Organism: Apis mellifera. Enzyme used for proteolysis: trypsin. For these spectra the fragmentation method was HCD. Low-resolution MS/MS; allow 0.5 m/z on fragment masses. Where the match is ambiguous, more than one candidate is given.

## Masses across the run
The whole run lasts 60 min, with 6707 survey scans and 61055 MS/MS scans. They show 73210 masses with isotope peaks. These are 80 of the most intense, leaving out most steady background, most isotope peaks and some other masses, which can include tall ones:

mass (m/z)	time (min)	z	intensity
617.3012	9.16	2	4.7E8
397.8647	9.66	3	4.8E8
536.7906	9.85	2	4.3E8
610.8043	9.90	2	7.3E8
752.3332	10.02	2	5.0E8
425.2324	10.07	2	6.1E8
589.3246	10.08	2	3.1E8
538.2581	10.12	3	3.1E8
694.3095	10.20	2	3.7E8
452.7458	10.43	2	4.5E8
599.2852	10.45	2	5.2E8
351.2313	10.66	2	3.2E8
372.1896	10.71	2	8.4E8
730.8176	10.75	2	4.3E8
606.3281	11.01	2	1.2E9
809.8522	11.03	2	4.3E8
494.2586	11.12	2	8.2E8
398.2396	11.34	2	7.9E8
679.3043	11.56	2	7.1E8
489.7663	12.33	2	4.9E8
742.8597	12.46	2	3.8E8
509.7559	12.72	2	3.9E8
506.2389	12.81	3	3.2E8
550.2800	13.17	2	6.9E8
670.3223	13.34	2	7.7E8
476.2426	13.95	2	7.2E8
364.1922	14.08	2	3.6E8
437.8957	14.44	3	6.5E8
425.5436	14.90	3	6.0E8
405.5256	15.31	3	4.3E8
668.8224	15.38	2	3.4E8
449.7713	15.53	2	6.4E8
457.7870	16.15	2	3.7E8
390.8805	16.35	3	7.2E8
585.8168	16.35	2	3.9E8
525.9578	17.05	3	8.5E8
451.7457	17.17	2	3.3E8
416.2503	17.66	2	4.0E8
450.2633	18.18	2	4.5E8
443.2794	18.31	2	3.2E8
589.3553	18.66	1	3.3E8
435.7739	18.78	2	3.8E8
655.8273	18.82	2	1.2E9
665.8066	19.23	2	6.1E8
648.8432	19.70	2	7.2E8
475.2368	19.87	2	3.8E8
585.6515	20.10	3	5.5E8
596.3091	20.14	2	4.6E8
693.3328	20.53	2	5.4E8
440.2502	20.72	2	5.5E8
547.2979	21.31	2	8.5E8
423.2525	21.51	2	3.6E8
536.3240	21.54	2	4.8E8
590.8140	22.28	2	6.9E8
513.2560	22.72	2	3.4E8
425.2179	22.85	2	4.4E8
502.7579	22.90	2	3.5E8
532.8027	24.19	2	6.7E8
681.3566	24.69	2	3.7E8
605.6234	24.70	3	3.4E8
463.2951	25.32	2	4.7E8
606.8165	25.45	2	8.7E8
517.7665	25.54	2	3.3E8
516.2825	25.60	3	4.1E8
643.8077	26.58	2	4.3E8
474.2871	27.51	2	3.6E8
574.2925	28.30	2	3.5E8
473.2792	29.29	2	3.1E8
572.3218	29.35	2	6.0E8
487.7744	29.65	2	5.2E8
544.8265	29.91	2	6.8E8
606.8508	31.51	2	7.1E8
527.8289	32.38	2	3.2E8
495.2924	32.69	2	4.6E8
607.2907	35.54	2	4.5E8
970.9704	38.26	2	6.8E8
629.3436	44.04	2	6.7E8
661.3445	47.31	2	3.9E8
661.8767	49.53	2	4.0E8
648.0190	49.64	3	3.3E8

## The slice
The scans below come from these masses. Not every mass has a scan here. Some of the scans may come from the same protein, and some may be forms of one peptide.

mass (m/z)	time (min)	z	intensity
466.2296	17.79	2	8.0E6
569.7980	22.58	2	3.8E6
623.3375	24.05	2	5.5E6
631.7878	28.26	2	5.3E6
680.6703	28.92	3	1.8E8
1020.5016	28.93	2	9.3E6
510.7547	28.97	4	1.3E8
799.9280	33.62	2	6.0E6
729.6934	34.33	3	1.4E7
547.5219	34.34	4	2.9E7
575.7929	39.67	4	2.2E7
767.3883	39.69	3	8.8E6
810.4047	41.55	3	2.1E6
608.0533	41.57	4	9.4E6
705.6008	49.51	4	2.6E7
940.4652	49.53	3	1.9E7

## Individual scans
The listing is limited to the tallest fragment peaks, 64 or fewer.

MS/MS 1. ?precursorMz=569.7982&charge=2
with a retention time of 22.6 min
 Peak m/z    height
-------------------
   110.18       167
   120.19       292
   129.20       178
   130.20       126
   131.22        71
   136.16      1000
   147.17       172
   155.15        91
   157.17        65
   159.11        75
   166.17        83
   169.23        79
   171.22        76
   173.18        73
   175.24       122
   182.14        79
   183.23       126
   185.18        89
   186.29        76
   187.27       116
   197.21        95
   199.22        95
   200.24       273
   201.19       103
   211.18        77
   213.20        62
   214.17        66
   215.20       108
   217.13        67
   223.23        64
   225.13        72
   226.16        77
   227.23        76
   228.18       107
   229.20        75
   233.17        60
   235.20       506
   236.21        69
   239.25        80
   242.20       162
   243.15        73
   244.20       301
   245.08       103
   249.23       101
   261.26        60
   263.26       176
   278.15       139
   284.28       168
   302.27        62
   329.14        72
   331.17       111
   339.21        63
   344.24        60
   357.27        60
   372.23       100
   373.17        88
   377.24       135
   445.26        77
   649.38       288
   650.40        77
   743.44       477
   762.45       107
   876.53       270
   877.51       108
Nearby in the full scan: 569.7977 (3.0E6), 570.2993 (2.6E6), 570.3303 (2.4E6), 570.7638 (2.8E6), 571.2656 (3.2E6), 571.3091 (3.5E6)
Peak labels:
* 147.17 = y1 +K
* 244.20 = y2 +P
* 331.17 = y3 +S
* 445.26 = y4 +N
* 649.38 = y6 +GF
* 762.45 = y7 +I
* 876.53 = y8 +N
* 263.26 = b2 +VY
* 377.24 = b3 +N
* 129.20 = y1-H2O
* 226.16 = y2-H2O
* 235.20 = a2
* 120.19 = imm. F
* 136.16 = imm. Y
* 650.40 = y6 iso1
Suggested sequence: VYNIGFNSPK - very high
Protein: GTP:AMP phosphotransferase, mitochondrial (552511, A0A7M7RB20)

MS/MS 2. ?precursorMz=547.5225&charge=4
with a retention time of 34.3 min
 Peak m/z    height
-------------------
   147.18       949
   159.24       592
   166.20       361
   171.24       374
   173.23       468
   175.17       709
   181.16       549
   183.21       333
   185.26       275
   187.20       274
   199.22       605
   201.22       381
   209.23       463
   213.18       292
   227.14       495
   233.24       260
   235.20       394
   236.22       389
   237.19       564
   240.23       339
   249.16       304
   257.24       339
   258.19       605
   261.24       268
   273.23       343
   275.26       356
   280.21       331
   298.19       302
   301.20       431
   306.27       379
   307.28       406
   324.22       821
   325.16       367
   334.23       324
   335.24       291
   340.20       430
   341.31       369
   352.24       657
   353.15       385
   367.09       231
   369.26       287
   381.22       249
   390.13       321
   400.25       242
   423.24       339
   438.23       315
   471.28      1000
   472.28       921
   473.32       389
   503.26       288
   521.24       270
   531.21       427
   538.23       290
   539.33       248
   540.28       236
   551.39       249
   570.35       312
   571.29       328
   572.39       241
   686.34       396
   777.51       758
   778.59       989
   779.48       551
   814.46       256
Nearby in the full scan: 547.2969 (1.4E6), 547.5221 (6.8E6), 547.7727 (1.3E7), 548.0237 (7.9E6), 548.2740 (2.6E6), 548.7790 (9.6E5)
Peak labels:
* 147.18 = y1 +K
* 275.26 = y2 +Q
* 438.23 = y3 +Y
* 551.39 = y4 +L
* 777.51 = y6 +PE
* 334.23 = b2 +FW
* 471.28 = b3 +H
* 570.35 = b4 +V
* 306.27 = a2
* 159.24 = imm. W
Suggested sequence: FWHVDQPTVYHPELYQK - very high
Protein: Hexamerin 70b (Hex70b, Q6J4Q1)

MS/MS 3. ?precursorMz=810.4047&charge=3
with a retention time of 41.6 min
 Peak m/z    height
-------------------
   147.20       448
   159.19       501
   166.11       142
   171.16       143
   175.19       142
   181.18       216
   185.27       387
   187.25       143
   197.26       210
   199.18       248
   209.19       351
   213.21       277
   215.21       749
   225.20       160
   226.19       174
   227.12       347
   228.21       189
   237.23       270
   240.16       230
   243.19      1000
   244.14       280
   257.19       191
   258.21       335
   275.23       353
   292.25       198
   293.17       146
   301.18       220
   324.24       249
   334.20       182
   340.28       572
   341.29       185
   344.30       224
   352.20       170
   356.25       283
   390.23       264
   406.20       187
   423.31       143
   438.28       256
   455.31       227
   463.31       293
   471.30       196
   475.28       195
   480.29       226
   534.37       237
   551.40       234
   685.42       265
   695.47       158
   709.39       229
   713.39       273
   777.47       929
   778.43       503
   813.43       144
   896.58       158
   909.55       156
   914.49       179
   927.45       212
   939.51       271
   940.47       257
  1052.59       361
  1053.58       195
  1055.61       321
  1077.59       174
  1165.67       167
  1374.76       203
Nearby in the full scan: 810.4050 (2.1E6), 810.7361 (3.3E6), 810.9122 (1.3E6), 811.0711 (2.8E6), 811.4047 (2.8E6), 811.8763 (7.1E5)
Relative to scan 2, the neutral mass is about 242.13 Da heavier. Shared peaks include that scan's y1, y2, y3, y4 and y6. Moved by the same mass: that scan's b3 to 713.39 (b5 here).
Peak labels:
* 147.20 = y1 +K
* 275.23 = y2 +Q
* 438.28 = y3 +Y
* 551.40 = y4 +L
* 777.47 = y6 +PE
* 914.49 = y7 +H
* 1077.59 = y8 +Y
* 1374.76 = y11 +PTV
* 243.19 = b2 +EL
* 390.23 = b3 +F
* 713.39 = b5 +WH
* 927.45 = b7 +VD
* 1055.61 = b8 +Q
* 257.19 = y2-H2O
* 258.21 = y2-NH3
* 534.37 = y4-NH3
* 896.58 = y7-H2O
* 225.20 = b2-H2O
* 695.47 = b5-H2O
* 909.55 = b7-H2O
* 215.21 = a2
* 685.42 = a5
* 159.19 = imm. W
* 778.43 = y6 iso1
Suggested sequence: ELFWHVDQPTVYHPELYQK - very high
Protein: Hexamerin 70b (Hex70b, Q6J4Q1)

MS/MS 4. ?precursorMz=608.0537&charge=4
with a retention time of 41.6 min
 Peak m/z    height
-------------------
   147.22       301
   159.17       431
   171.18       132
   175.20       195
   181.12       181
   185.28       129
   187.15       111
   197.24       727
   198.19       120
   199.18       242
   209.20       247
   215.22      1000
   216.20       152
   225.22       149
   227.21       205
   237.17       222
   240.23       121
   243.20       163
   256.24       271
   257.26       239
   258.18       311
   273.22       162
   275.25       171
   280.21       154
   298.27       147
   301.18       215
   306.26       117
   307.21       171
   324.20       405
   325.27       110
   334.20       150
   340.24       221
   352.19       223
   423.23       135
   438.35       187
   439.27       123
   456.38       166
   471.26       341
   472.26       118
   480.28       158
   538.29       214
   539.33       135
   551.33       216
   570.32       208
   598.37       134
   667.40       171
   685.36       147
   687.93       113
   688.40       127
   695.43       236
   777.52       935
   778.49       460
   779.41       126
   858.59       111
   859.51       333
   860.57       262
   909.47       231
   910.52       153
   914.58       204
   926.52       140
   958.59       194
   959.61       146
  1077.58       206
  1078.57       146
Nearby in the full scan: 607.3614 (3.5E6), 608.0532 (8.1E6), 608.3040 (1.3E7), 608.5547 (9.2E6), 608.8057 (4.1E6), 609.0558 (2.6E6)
The same neutral mass as scan 3, at another charge and at about the same time. The peaks in common include that scan's b2, y1, y2, y3, y4, y6, y7 and y8.
Peak labels:
* 147.22 = y1 +K
* 275.25 = y2 +Q
* 438.35 = y3 +Y
* 551.33 = y4 +L
* 777.52 = y6 +PE
* 914.58 = y7 +H
* 1077.58 = y8 +Y
* 687.93 = y11++ +PTV
* 243.20 = b2 +EL
* 258.18 = y2-NH3
* 225.22 = b2-H2O
* 695.43 = b5-H2O
* 909.47 = b7-H2O
* 215.22 = a2
* 159.17 = imm. W
* 778.49 = y6 iso1
* 910.52 = b7-H2O iso1
* 1078.57 = y8 iso1
Suggested sequence: ELFWHVDQPTVYHPELYQK - very high
Protein: Hexamerin 70b (Hex70b, Q6J4Q1)

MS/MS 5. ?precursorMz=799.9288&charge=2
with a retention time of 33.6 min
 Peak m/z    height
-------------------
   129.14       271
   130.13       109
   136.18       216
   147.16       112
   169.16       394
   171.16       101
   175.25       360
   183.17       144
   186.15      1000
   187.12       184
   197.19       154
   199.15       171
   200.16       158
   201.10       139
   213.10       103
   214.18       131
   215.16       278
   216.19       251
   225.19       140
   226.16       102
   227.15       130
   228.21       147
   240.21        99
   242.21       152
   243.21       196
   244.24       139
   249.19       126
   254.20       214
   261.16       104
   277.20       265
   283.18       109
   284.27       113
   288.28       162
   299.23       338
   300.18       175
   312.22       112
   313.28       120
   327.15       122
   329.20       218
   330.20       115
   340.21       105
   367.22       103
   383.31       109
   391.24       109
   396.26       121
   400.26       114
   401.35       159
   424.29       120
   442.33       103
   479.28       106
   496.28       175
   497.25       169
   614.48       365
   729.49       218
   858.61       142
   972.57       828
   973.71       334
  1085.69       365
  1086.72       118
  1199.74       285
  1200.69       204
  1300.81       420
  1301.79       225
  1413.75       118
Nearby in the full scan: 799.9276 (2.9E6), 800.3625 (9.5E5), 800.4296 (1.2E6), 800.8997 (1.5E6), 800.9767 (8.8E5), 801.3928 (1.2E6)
Peak labels:
* 175.25 = y1 +R
* 288.28 = y2 +L
* 401.35 = y3 +L
* 614.48 = y5 +NV
* 729.49 = y6 +D
* 858.61 = y7 +E
* 972.57 = y8 +N
* 1085.69 = y9 +I
* 1199.74 = y10 +N
* 1300.81 = y11 +T
* 1413.75 = y12 +L
* 186.15 = b2 +GQ
* 299.23 = b3 +L
* 400.26 = b4 +T
* 169.16 = b2-NH3
* 496.28 = b5-H2O
* 383.31 = b4-NH3 or y3-H2O
* 973.71 = y8 iso1
* 1086.72 = y9 iso1
* 1200.69 = y10 iso1
* 1301.79 = y11 iso1
Suggested sequence: GQLTNINEDNVLLR - very high
Protein: Ferritin (LOC551651, A0A7M7MU23)

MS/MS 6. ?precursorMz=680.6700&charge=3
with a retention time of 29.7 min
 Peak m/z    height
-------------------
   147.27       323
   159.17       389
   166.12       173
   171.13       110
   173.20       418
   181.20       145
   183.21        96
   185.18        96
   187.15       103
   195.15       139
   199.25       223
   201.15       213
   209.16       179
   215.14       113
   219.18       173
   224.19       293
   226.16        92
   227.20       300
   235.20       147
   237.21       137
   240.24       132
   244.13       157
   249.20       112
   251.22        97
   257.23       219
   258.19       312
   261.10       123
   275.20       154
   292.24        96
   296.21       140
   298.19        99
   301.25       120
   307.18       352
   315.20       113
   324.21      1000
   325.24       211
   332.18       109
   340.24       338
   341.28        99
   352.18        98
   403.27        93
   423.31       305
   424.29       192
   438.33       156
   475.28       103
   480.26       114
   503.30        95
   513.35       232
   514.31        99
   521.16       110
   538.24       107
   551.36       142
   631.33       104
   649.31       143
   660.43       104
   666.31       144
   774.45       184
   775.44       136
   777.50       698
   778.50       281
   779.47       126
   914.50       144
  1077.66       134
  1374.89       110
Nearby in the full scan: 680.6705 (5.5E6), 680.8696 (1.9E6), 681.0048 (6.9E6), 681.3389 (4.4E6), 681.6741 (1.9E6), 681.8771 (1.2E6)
Compared with scan 2, this peptide measures about 147.07 Da lighter. The peaks in common include that scan's y1, y2, y3, y4 and y6. Shifted by that mass: scan 2's b3 to 324.21 (b2 here), b4 to 423.31 (b3 here).
Peak labels:
* 147.27 = y1 +K
* 275.20 = y2 +Q
* 438.33 = y3 +Y
* 551.36 = y4 +L
* 777.50 = y6 +PE
* 914.50 = y7 +H
* 1077.66 = y8 +Y
* 1374.89 = y11 +PTV
* 324.21 = b2 +WH
* 423.31 = b3 +V
* 538.24 = b4 +D
* 666.31 = b5 +Q
* 257.23 = y2-H2O
* 258.19 = y2-NH3
* 649.31 = b5-NH3
* 296.21 = a2
* 159.17 = imm. W
* 778.50 = y6 iso1
Suggested sequence: WHVDQPTVYHPELYQK - very high
Protein: Hexamerin 70b (Hex70b, Q6J4Q1)

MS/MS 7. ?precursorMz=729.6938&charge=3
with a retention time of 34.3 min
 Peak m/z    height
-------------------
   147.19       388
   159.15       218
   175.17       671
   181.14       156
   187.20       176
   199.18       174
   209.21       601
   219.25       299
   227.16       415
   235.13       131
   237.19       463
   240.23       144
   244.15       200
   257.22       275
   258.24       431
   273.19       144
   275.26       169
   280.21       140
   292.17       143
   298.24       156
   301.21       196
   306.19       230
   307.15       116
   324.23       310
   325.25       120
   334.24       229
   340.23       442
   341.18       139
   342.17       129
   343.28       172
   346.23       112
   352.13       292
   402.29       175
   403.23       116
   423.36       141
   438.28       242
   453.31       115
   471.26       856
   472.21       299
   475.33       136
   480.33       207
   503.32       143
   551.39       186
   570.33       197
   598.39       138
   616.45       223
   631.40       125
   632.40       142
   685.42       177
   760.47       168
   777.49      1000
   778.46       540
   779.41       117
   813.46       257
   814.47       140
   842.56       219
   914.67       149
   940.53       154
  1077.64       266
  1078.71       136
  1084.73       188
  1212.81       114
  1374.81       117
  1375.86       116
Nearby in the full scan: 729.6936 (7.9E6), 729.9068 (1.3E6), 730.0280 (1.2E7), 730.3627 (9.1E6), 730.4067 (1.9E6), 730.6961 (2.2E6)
The same neutral mass as scan 2, in a different charge state and at about the same time. Shared peaks include that scan's b2, b3, b4, y1, y2, y3, y4 and y6.
Peak labels:
* 147.19 = y1 +K
* 275.26 = y2 +Q
* 438.28 = y3 +Y
* 551.39 = y4 +L
* 777.49 = y6 +PE
* 914.67 = y7 +H
* 1077.64 = y8 +Y
* 1374.81 = y11 +PTV
* 334.24 = b2 +FW
* 471.26 = b3 +H
* 570.33 = b4 +V
* 685.42 = b5 +D
* 343.28 = b5++
* 813.46 = b6 +Q
* 257.22 = y2-H2O
* 258.24 = y2-NH3
* 760.47 = y6-NH3
* 453.31 = b3-H2O
* 306.19 = a2
* 159.15 = imm. W
* 472.21 = b3 iso1
* 778.46 = y6 iso1
* 814.47 = b6 iso1
* 1078.71 = y8 iso1
* 1375.86 = y11 iso1
Suggested sequence: FWHVDQPTVYHPELYQK - very high
Protein: Hexamerin 70b (Hex70b, Q6J4Q1)

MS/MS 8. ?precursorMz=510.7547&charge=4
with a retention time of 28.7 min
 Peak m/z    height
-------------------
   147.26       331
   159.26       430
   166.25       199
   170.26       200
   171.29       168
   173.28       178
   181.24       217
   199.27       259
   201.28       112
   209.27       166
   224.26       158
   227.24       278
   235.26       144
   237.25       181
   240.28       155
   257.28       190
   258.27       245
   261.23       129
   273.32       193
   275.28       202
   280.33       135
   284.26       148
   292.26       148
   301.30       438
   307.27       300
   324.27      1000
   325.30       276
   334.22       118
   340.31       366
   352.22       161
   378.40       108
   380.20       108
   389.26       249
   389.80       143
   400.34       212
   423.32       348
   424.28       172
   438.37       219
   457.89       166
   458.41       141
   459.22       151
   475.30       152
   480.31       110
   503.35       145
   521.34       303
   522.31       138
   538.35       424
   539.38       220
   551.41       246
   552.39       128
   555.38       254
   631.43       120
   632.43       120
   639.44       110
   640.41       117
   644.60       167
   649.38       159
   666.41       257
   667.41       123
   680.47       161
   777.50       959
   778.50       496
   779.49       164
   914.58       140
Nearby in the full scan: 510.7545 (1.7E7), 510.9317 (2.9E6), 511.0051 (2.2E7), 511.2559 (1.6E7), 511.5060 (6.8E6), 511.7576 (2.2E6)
Same neutral mass as scan 6, in a different charge state. The peaks in common include that scan's b4, b5, y1, y2, y3, y4, y6 and y7.
Peak labels:
* 147.26 = y1 +K
* 275.28 = y2 +Q
* 438.37 = y3 +Y
* 551.41 = y4 +L
* 680.47 = y5 +E
* 777.50 = y6 +P
* 389.26 = y6++
* 914.58 = y7 +H
* 457.89 = y7++
* 639.44 = y10++ +TVY
* 324.27 = b2 +WH
* 423.32 = b3 +V
* 538.35 = b4 +D
* 666.41 = b5 +Q
* 257.28 = y2-H2O
* 258.27 = y2-NH3
* 649.38 = b5-NH3
* 159.26 = imm. W
* 667.41 = b5 iso1
* 778.50 = y6 iso1
Suggested sequence: WHVDQPTVYHPELYQK - very high
Protein: Hexamerin 70b (Hex70b, Q6J4Q1)

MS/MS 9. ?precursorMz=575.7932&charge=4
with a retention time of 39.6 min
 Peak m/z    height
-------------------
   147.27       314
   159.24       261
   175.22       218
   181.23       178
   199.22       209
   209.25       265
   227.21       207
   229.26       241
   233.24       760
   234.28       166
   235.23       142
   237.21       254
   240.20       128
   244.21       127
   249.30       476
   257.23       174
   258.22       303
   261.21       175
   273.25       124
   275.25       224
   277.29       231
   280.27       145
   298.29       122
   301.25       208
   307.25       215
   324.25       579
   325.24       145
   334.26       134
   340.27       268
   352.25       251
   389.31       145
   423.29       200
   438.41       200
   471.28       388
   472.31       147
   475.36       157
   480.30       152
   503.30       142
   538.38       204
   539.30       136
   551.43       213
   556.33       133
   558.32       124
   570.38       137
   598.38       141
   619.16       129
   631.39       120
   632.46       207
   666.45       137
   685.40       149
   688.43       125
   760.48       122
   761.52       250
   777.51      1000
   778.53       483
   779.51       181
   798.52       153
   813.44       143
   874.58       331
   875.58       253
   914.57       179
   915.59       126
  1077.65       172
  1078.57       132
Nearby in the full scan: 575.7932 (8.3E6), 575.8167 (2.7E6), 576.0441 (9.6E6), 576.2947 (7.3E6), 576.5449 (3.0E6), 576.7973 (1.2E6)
Relative to scan 2, this peptide measures about 113.08 Da heavier. Recurring here: scan 2's y1, y2, y3, y4 and y6.
Peak labels:
* 147.27 = y1 +K
* 275.25 = y2 +Q
* 438.41 = y3 +Y
* 551.43 = y4 +L
* 777.51 = y6 +PE
* 389.31 = y6++
* 914.57 = y7 +H
* 1077.65 = y8 +Y
* 261.21 = b2 +LF
* 798.52 = b6
* 257.23 = y2-H2O
* 258.22 = y2-NH3
* 760.48 = y6-NH3
* 233.24 = a2
* 159.24 = imm. W
* 778.53 = y6 iso1
* 915.59 = y7 iso1
* 1078.57 = y8 iso1
Suggested sequence: LFWHVDQPTVYHPELYQK - very high
Protein: Hexamerin 70b (Hex70b, Q6J4Q1)

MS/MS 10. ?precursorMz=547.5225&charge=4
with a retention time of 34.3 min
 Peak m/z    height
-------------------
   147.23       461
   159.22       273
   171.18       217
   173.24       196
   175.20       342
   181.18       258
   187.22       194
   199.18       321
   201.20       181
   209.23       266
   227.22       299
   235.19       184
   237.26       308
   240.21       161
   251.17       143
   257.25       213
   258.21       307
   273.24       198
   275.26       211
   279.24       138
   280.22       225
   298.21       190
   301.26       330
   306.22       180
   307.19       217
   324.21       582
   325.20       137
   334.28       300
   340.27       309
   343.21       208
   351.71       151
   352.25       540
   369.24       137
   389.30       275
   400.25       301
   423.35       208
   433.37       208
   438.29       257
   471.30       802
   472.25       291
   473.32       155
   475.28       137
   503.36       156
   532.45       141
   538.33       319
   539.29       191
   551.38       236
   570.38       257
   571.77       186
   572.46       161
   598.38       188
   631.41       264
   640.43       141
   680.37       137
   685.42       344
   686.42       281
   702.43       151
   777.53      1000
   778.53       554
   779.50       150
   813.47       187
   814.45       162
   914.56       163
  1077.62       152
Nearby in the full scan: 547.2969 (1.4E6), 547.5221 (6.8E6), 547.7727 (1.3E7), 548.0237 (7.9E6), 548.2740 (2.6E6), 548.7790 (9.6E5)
Same precursor as scan 2 and at about the same time. Recurring here: that scan's b2, b3, b4, y1, y2, y3, y4 and y6.
Peak labels:
* 147.23 = y1 +K
* 275.26 = y2 +Q
* 438.29 = y3 +Y
* 551.38 = y4 +L
* 680.37 = y5 +E
* 777.53 = y6 +P
* 389.30 = y6++
* 914.56 = y7 +H
* 1077.62 = y8 +Y
* 334.28 = b2 +FW
* 471.30 = b3 +H
* 570.38 = b4 +V
* 685.42 = b5 +D
* 343.21 = b5++
* 813.47 = b6 +Q
* 257.25 = y2-H2O
* 258.21 = y2-NH3
* 306.22 = a2
* 159.22 = imm. W
* 472.25 = b3 iso1
* 778.53 = y6 iso1
Suggested sequence: FWHVDQPTVYHPELYQK - very high
Protein: Hexamerin 70b (Hex70b, Q6J4Q1)

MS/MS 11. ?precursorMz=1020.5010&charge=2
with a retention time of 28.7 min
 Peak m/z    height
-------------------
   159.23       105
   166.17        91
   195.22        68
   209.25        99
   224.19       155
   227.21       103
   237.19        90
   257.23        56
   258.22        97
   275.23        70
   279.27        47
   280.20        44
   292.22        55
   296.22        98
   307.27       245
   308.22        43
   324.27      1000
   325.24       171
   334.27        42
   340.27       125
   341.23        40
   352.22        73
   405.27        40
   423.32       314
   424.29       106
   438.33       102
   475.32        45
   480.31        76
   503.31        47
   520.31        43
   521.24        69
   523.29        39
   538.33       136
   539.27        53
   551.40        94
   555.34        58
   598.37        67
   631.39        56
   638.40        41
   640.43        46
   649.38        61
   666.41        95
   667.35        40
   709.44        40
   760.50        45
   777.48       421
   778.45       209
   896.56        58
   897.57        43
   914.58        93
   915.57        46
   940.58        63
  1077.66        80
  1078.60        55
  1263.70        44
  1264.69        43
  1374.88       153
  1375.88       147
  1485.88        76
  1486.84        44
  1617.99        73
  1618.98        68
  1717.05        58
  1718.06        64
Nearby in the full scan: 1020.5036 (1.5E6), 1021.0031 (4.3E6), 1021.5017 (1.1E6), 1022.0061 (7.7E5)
The same neutral mass as scan 6, in a different charge state. Recurring here: scan 6's b5, y2, y3, y4, y6, y7, y8 and y11.
Peak labels:
* 275.23 = y2 +QK
* 438.33 = y3 +Y
* 551.40 = y4 +L
* 777.48 = y6 +PE
* 914.58 = y7 +H
* 1077.66 = y8 +Y
* 1374.88 = y11 +PTV
* 1617.99 = y13 +DQ
* 1717.05 = y14 +V
* 324.27 = b2 +WH
* 423.32 = b3 +V
* 538.33 = b4 +D
* 666.41 = b5 +Q
* 1263.70 = b10
* 257.23 = y2-H2O
* 258.22 = y2-NH3
* 760.50 = y6-NH3
* 896.56 = y7-H2O
* 1485.88 = y12-NH3
* 405.27 = b3-H2O
* 520.31 = b4-H2O
* 649.38 = b5-NH3
* 296.22 = a2
* 638.40 = a5
* 424.29 = b3 iso1
* 539.27 = b4 iso1
* 667.35 = b5 iso1
* 778.45 = y6 iso1
* 915.57 = y7 iso1
* 1078.60 = y8 iso1
* 1264.69 = b10 iso1
* 1375.88 = y11 iso1
* 1486.84 = y12-NH3 iso1
* 1618.98 = y13 iso1
* 1718.06 = y14 iso1
Suggested sequence: WHVDQPTVYHPELYQK - very high
Protein: Hexamerin 70b (Hex70b, Q6J4Q1)

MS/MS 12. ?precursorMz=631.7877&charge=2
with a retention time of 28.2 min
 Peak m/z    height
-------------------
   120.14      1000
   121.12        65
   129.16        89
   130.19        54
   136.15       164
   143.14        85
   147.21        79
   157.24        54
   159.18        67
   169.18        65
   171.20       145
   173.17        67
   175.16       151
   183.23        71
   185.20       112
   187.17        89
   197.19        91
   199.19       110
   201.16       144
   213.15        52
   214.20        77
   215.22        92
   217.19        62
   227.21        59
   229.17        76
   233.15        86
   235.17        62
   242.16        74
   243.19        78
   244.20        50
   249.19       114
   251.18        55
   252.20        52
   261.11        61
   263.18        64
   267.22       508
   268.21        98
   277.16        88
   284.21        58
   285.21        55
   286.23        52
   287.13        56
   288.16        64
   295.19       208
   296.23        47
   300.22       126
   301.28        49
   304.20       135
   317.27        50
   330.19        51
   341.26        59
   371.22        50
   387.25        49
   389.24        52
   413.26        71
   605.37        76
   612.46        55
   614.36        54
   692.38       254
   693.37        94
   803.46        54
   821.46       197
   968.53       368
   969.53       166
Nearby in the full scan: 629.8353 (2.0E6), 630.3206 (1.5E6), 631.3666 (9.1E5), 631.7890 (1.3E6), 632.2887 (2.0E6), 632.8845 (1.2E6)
Peak labels:
* 175.16 = y1 +R
* 304.20 = y2 +E
* 605.37 = y5 +ATE
* 692.38 = y6 +S
* 821.46 = y7 +E
* 968.53 = y8 +F
* 295.19 = b2 +FF
* 157.24 = y1-H2O
* 287.13 = y2-NH3
* 803.46 = y7-H2O
* 277.16 = b2-H2O
* 267.22 = a2
* 693.37 = y6 iso1
* 969.53 = y8 iso1
Suggested sequence: FFFESATEER - very high
Protein: Ferritin (LOC551651, A0A7M7MU23)

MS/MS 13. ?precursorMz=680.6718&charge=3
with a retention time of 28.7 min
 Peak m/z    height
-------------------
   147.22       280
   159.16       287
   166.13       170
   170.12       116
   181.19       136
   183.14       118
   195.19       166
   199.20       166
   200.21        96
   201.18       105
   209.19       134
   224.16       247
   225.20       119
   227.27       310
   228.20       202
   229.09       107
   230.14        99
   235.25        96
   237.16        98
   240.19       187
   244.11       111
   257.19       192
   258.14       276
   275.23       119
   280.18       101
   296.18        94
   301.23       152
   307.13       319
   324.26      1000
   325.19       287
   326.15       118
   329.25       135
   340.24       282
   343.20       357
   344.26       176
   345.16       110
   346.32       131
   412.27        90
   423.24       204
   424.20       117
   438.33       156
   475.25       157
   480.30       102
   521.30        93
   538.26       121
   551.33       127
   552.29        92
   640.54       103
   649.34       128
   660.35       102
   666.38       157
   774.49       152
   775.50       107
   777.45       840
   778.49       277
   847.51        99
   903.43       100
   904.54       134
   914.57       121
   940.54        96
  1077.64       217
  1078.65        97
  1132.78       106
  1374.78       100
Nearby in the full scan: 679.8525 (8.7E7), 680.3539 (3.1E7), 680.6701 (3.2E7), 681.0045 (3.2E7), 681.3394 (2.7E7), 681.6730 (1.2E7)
Same neutral mass as scan 8, at another charge and at about the same time. Recurring here: scan 8's b4, b5, y1, y2, y3, y4, y6 and y7.
Peak labels:
* 147.22 = y1 +K
* 275.23 = y2 +Q
* 438.33 = y3 +Y
* 551.33 = y4 +L
* 777.45 = y6 +PE
* 914.57 = y7 +H
* 1077.64 = y8 +Y
* 1374.78 = y11 +PTV
* 324.26 = b2 +WH
* 423.24 = b3 +V
* 538.26 = b4 +D
* 666.38 = b5 +Q
* 649.34 = b5-NH3
* 296.18 = a2
* 159.16 = imm. W
* 778.49 = y6 iso1
* 1078.65 = y8 iso1
Suggested sequence: WHVDQPTVYHPELYQK - very high
Protein: Hexamerin 70b (Hex70b, Q6J4Q1)

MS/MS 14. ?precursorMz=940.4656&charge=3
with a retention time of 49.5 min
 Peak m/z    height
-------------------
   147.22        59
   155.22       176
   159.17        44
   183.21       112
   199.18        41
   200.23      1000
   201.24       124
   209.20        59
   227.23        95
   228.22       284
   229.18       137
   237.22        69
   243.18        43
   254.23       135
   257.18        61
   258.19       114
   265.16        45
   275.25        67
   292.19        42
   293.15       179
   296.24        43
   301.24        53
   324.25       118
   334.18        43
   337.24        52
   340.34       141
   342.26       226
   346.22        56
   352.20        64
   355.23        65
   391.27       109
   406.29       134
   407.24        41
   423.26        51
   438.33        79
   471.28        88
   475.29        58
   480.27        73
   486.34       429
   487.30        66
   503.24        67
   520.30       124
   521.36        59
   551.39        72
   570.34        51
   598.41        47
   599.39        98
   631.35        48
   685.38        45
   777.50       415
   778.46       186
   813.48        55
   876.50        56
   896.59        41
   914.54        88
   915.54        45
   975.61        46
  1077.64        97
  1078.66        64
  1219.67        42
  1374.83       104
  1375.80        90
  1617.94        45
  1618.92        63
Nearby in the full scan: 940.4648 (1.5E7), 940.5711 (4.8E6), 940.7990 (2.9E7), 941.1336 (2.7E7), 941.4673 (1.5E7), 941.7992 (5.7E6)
Compared with scan 3, the neutral mass is about 390.18 Da heavier. Recurring here: scan 3's y1, y2, y3, y4, y6, y7, y8 and y11.
Peak labels:
* 147.22 = y1 +K
* 275.25 = y2 +Q
* 438.33 = y3 +Y
* 551.39 = y4 +L
* 777.50 = y6 +PE
* 914.54 = y7 +H
* 1077.64 = y8 +Y
* 1374.83 = y11 +PTV
* 1617.94 = y13 +DQ
* 228.22 = b2 +NI
* 391.27 = b3 +Y
* 520.30 = b4 +E
* 257.18 = y2-H2O
* 258.19 = y2-NH3
* 503.24 = b4-NH3
* 813.48 = b13-H2O++
* 200.23 = a2
* 159.17 = imm. W
* 778.46 = y6 iso1
* 915.54 = y7 iso1
* 1078.66 = y8 iso1
* 1375.80 = y11 iso1
Suggested sequence: NIYELFWHVDQPTVYHPELYQK - very high
Protein: Hexamerin 70b (Hex70b, Q6J4Q1)

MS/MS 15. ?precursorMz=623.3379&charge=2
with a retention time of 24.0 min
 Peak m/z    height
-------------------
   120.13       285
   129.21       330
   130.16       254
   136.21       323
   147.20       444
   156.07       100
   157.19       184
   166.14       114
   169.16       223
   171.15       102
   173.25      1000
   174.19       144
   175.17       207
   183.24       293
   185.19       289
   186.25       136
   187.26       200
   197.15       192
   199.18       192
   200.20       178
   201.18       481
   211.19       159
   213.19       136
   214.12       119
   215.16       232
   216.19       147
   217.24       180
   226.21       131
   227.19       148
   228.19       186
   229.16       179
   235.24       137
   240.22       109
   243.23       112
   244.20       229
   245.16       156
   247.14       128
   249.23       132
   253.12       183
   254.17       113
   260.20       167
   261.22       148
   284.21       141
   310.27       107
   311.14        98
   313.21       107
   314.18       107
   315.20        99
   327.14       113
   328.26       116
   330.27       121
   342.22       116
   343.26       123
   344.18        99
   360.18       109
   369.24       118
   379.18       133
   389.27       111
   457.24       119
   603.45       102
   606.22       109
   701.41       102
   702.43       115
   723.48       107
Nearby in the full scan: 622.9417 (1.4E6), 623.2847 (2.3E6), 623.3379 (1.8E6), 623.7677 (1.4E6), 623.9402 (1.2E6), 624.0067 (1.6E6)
Peak labels:
* 147.20 = y1 +K
* 260.20 = y2 +I
* 701.41 = y6
* 201.18 = b2 +SL
* 330.27 = b3 +E
* 129.21 = y1-H2O
* 183.24 = b2-H2O
* 173.25 = a2
* 389.27 = y3 or a4
Suggested sequence: SLESQVNVEIK - moderate
Protein: Ferritin (LOC551651, A0A7M7MU23), if the peptide is right

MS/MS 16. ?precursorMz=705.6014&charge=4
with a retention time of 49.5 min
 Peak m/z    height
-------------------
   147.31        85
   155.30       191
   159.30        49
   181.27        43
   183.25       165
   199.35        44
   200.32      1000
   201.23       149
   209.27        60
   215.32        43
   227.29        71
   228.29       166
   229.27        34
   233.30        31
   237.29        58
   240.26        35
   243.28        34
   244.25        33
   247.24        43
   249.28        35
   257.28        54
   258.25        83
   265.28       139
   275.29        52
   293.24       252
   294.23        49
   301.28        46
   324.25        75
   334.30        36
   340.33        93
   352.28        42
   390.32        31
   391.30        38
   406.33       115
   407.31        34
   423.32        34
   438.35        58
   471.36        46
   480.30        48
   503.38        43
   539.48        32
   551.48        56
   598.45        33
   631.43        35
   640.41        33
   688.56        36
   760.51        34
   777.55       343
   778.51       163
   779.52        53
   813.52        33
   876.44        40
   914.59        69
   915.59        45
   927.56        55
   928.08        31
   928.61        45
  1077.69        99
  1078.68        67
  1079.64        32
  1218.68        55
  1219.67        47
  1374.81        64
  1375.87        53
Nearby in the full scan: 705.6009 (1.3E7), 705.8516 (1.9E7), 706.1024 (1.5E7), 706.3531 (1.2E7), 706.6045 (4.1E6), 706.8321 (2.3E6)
Same neutral mass as scan 14, at another charge and at about the same time. Shared peaks include scan 14's y1, y2, y3, y4, y6, y7, y8 and y11.
Peak labels:
* 147.31 = y1 +K
* 275.29 = y2 +Q
* 438.35 = y3 +Y
* 551.48 = y4 +L
* 777.55 = y6 +PE
* 914.59 = y7 +H
* 1077.69 = y8 +Y
* 539.48 = y8++
* 1374.81 = y11 +PTV
* 927.56 = y15++
* 228.29 = b2 +NI
* 391.30 = b3 +Y
* 257.28 = y2-H2O
* 258.25 = y2-NH3
* 760.51 = y6-NH3
* 503.38 = b4-NH3
* 813.52 = b13-H2O++
* 200.32 = a2
* 159.30 = imm. W
* 778.51 = y6 iso1
* 915.59 = y7 iso1
* 1078.68 = y8 iso1
* 1375.87 = y11 iso1
Suggested sequence: NIYELFWHVDQPTVYHPELYQK - very high
Protein: Hexamerin 70b (Hex70b, Q6J4Q1)

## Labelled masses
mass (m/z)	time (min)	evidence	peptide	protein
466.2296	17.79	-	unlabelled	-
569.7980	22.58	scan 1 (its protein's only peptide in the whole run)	VYNIGFNSPK	GTP:AMP phosphotransferase, mitochondrial (A0A7M7RB20) (rests on one peptide)
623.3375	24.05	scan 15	SLESQVNVEIK (uncertain)	Ferritin (A0A7M7MU23), if the peptide is right
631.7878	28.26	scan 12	FFFESATEER	Ferritin (A0A7M7MU23)
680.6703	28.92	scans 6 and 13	WHVDQPTVYHPELYQK	Hex70b
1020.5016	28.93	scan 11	WHVDQPTVYHPELYQK	Hex70b
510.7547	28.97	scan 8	WHVDQPTVYHPELYQK	Hex70b
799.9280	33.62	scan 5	GQLTNINEDNVLLR	Ferritin (A0A7M7MU23)
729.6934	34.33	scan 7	FWHVDQPTVYHPELYQK	Hex70b
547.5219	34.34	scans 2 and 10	FWHVDQPTVYHPELYQK	Hex70b
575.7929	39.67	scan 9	LFWHVDQPTVYHPELYQK	Hex70b
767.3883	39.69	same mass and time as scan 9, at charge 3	LFWHVDQPTVYHPELYQK	Hex70b
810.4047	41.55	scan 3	ELFWHVDQPTVYHPELYQK	Hex70b
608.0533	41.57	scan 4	ELFWHVDQPTVYHPELYQK	Hex70b
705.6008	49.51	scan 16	NIYELFWHVDQPTVYHPELYQK	Hex70b
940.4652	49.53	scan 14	NIYELFWHVDQPTVYHPELYQK	Hex70b

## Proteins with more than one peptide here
- Scans 2, 3, 4, 6, 7, 8, 9, 10, 11, 13, 14 and 16: 5 peptides of Hexamerin 70b (Hex70b, Q6J4Q1). These scans cover residues 37-58 of its 683 residues.
- Scans 5 and 12: 2 peptides of Ferritin (LOC551651, A0A7M7MU23). These scans cover residues 87-96 and 110-123 of its 224 residues. Scan 15 may belong here too.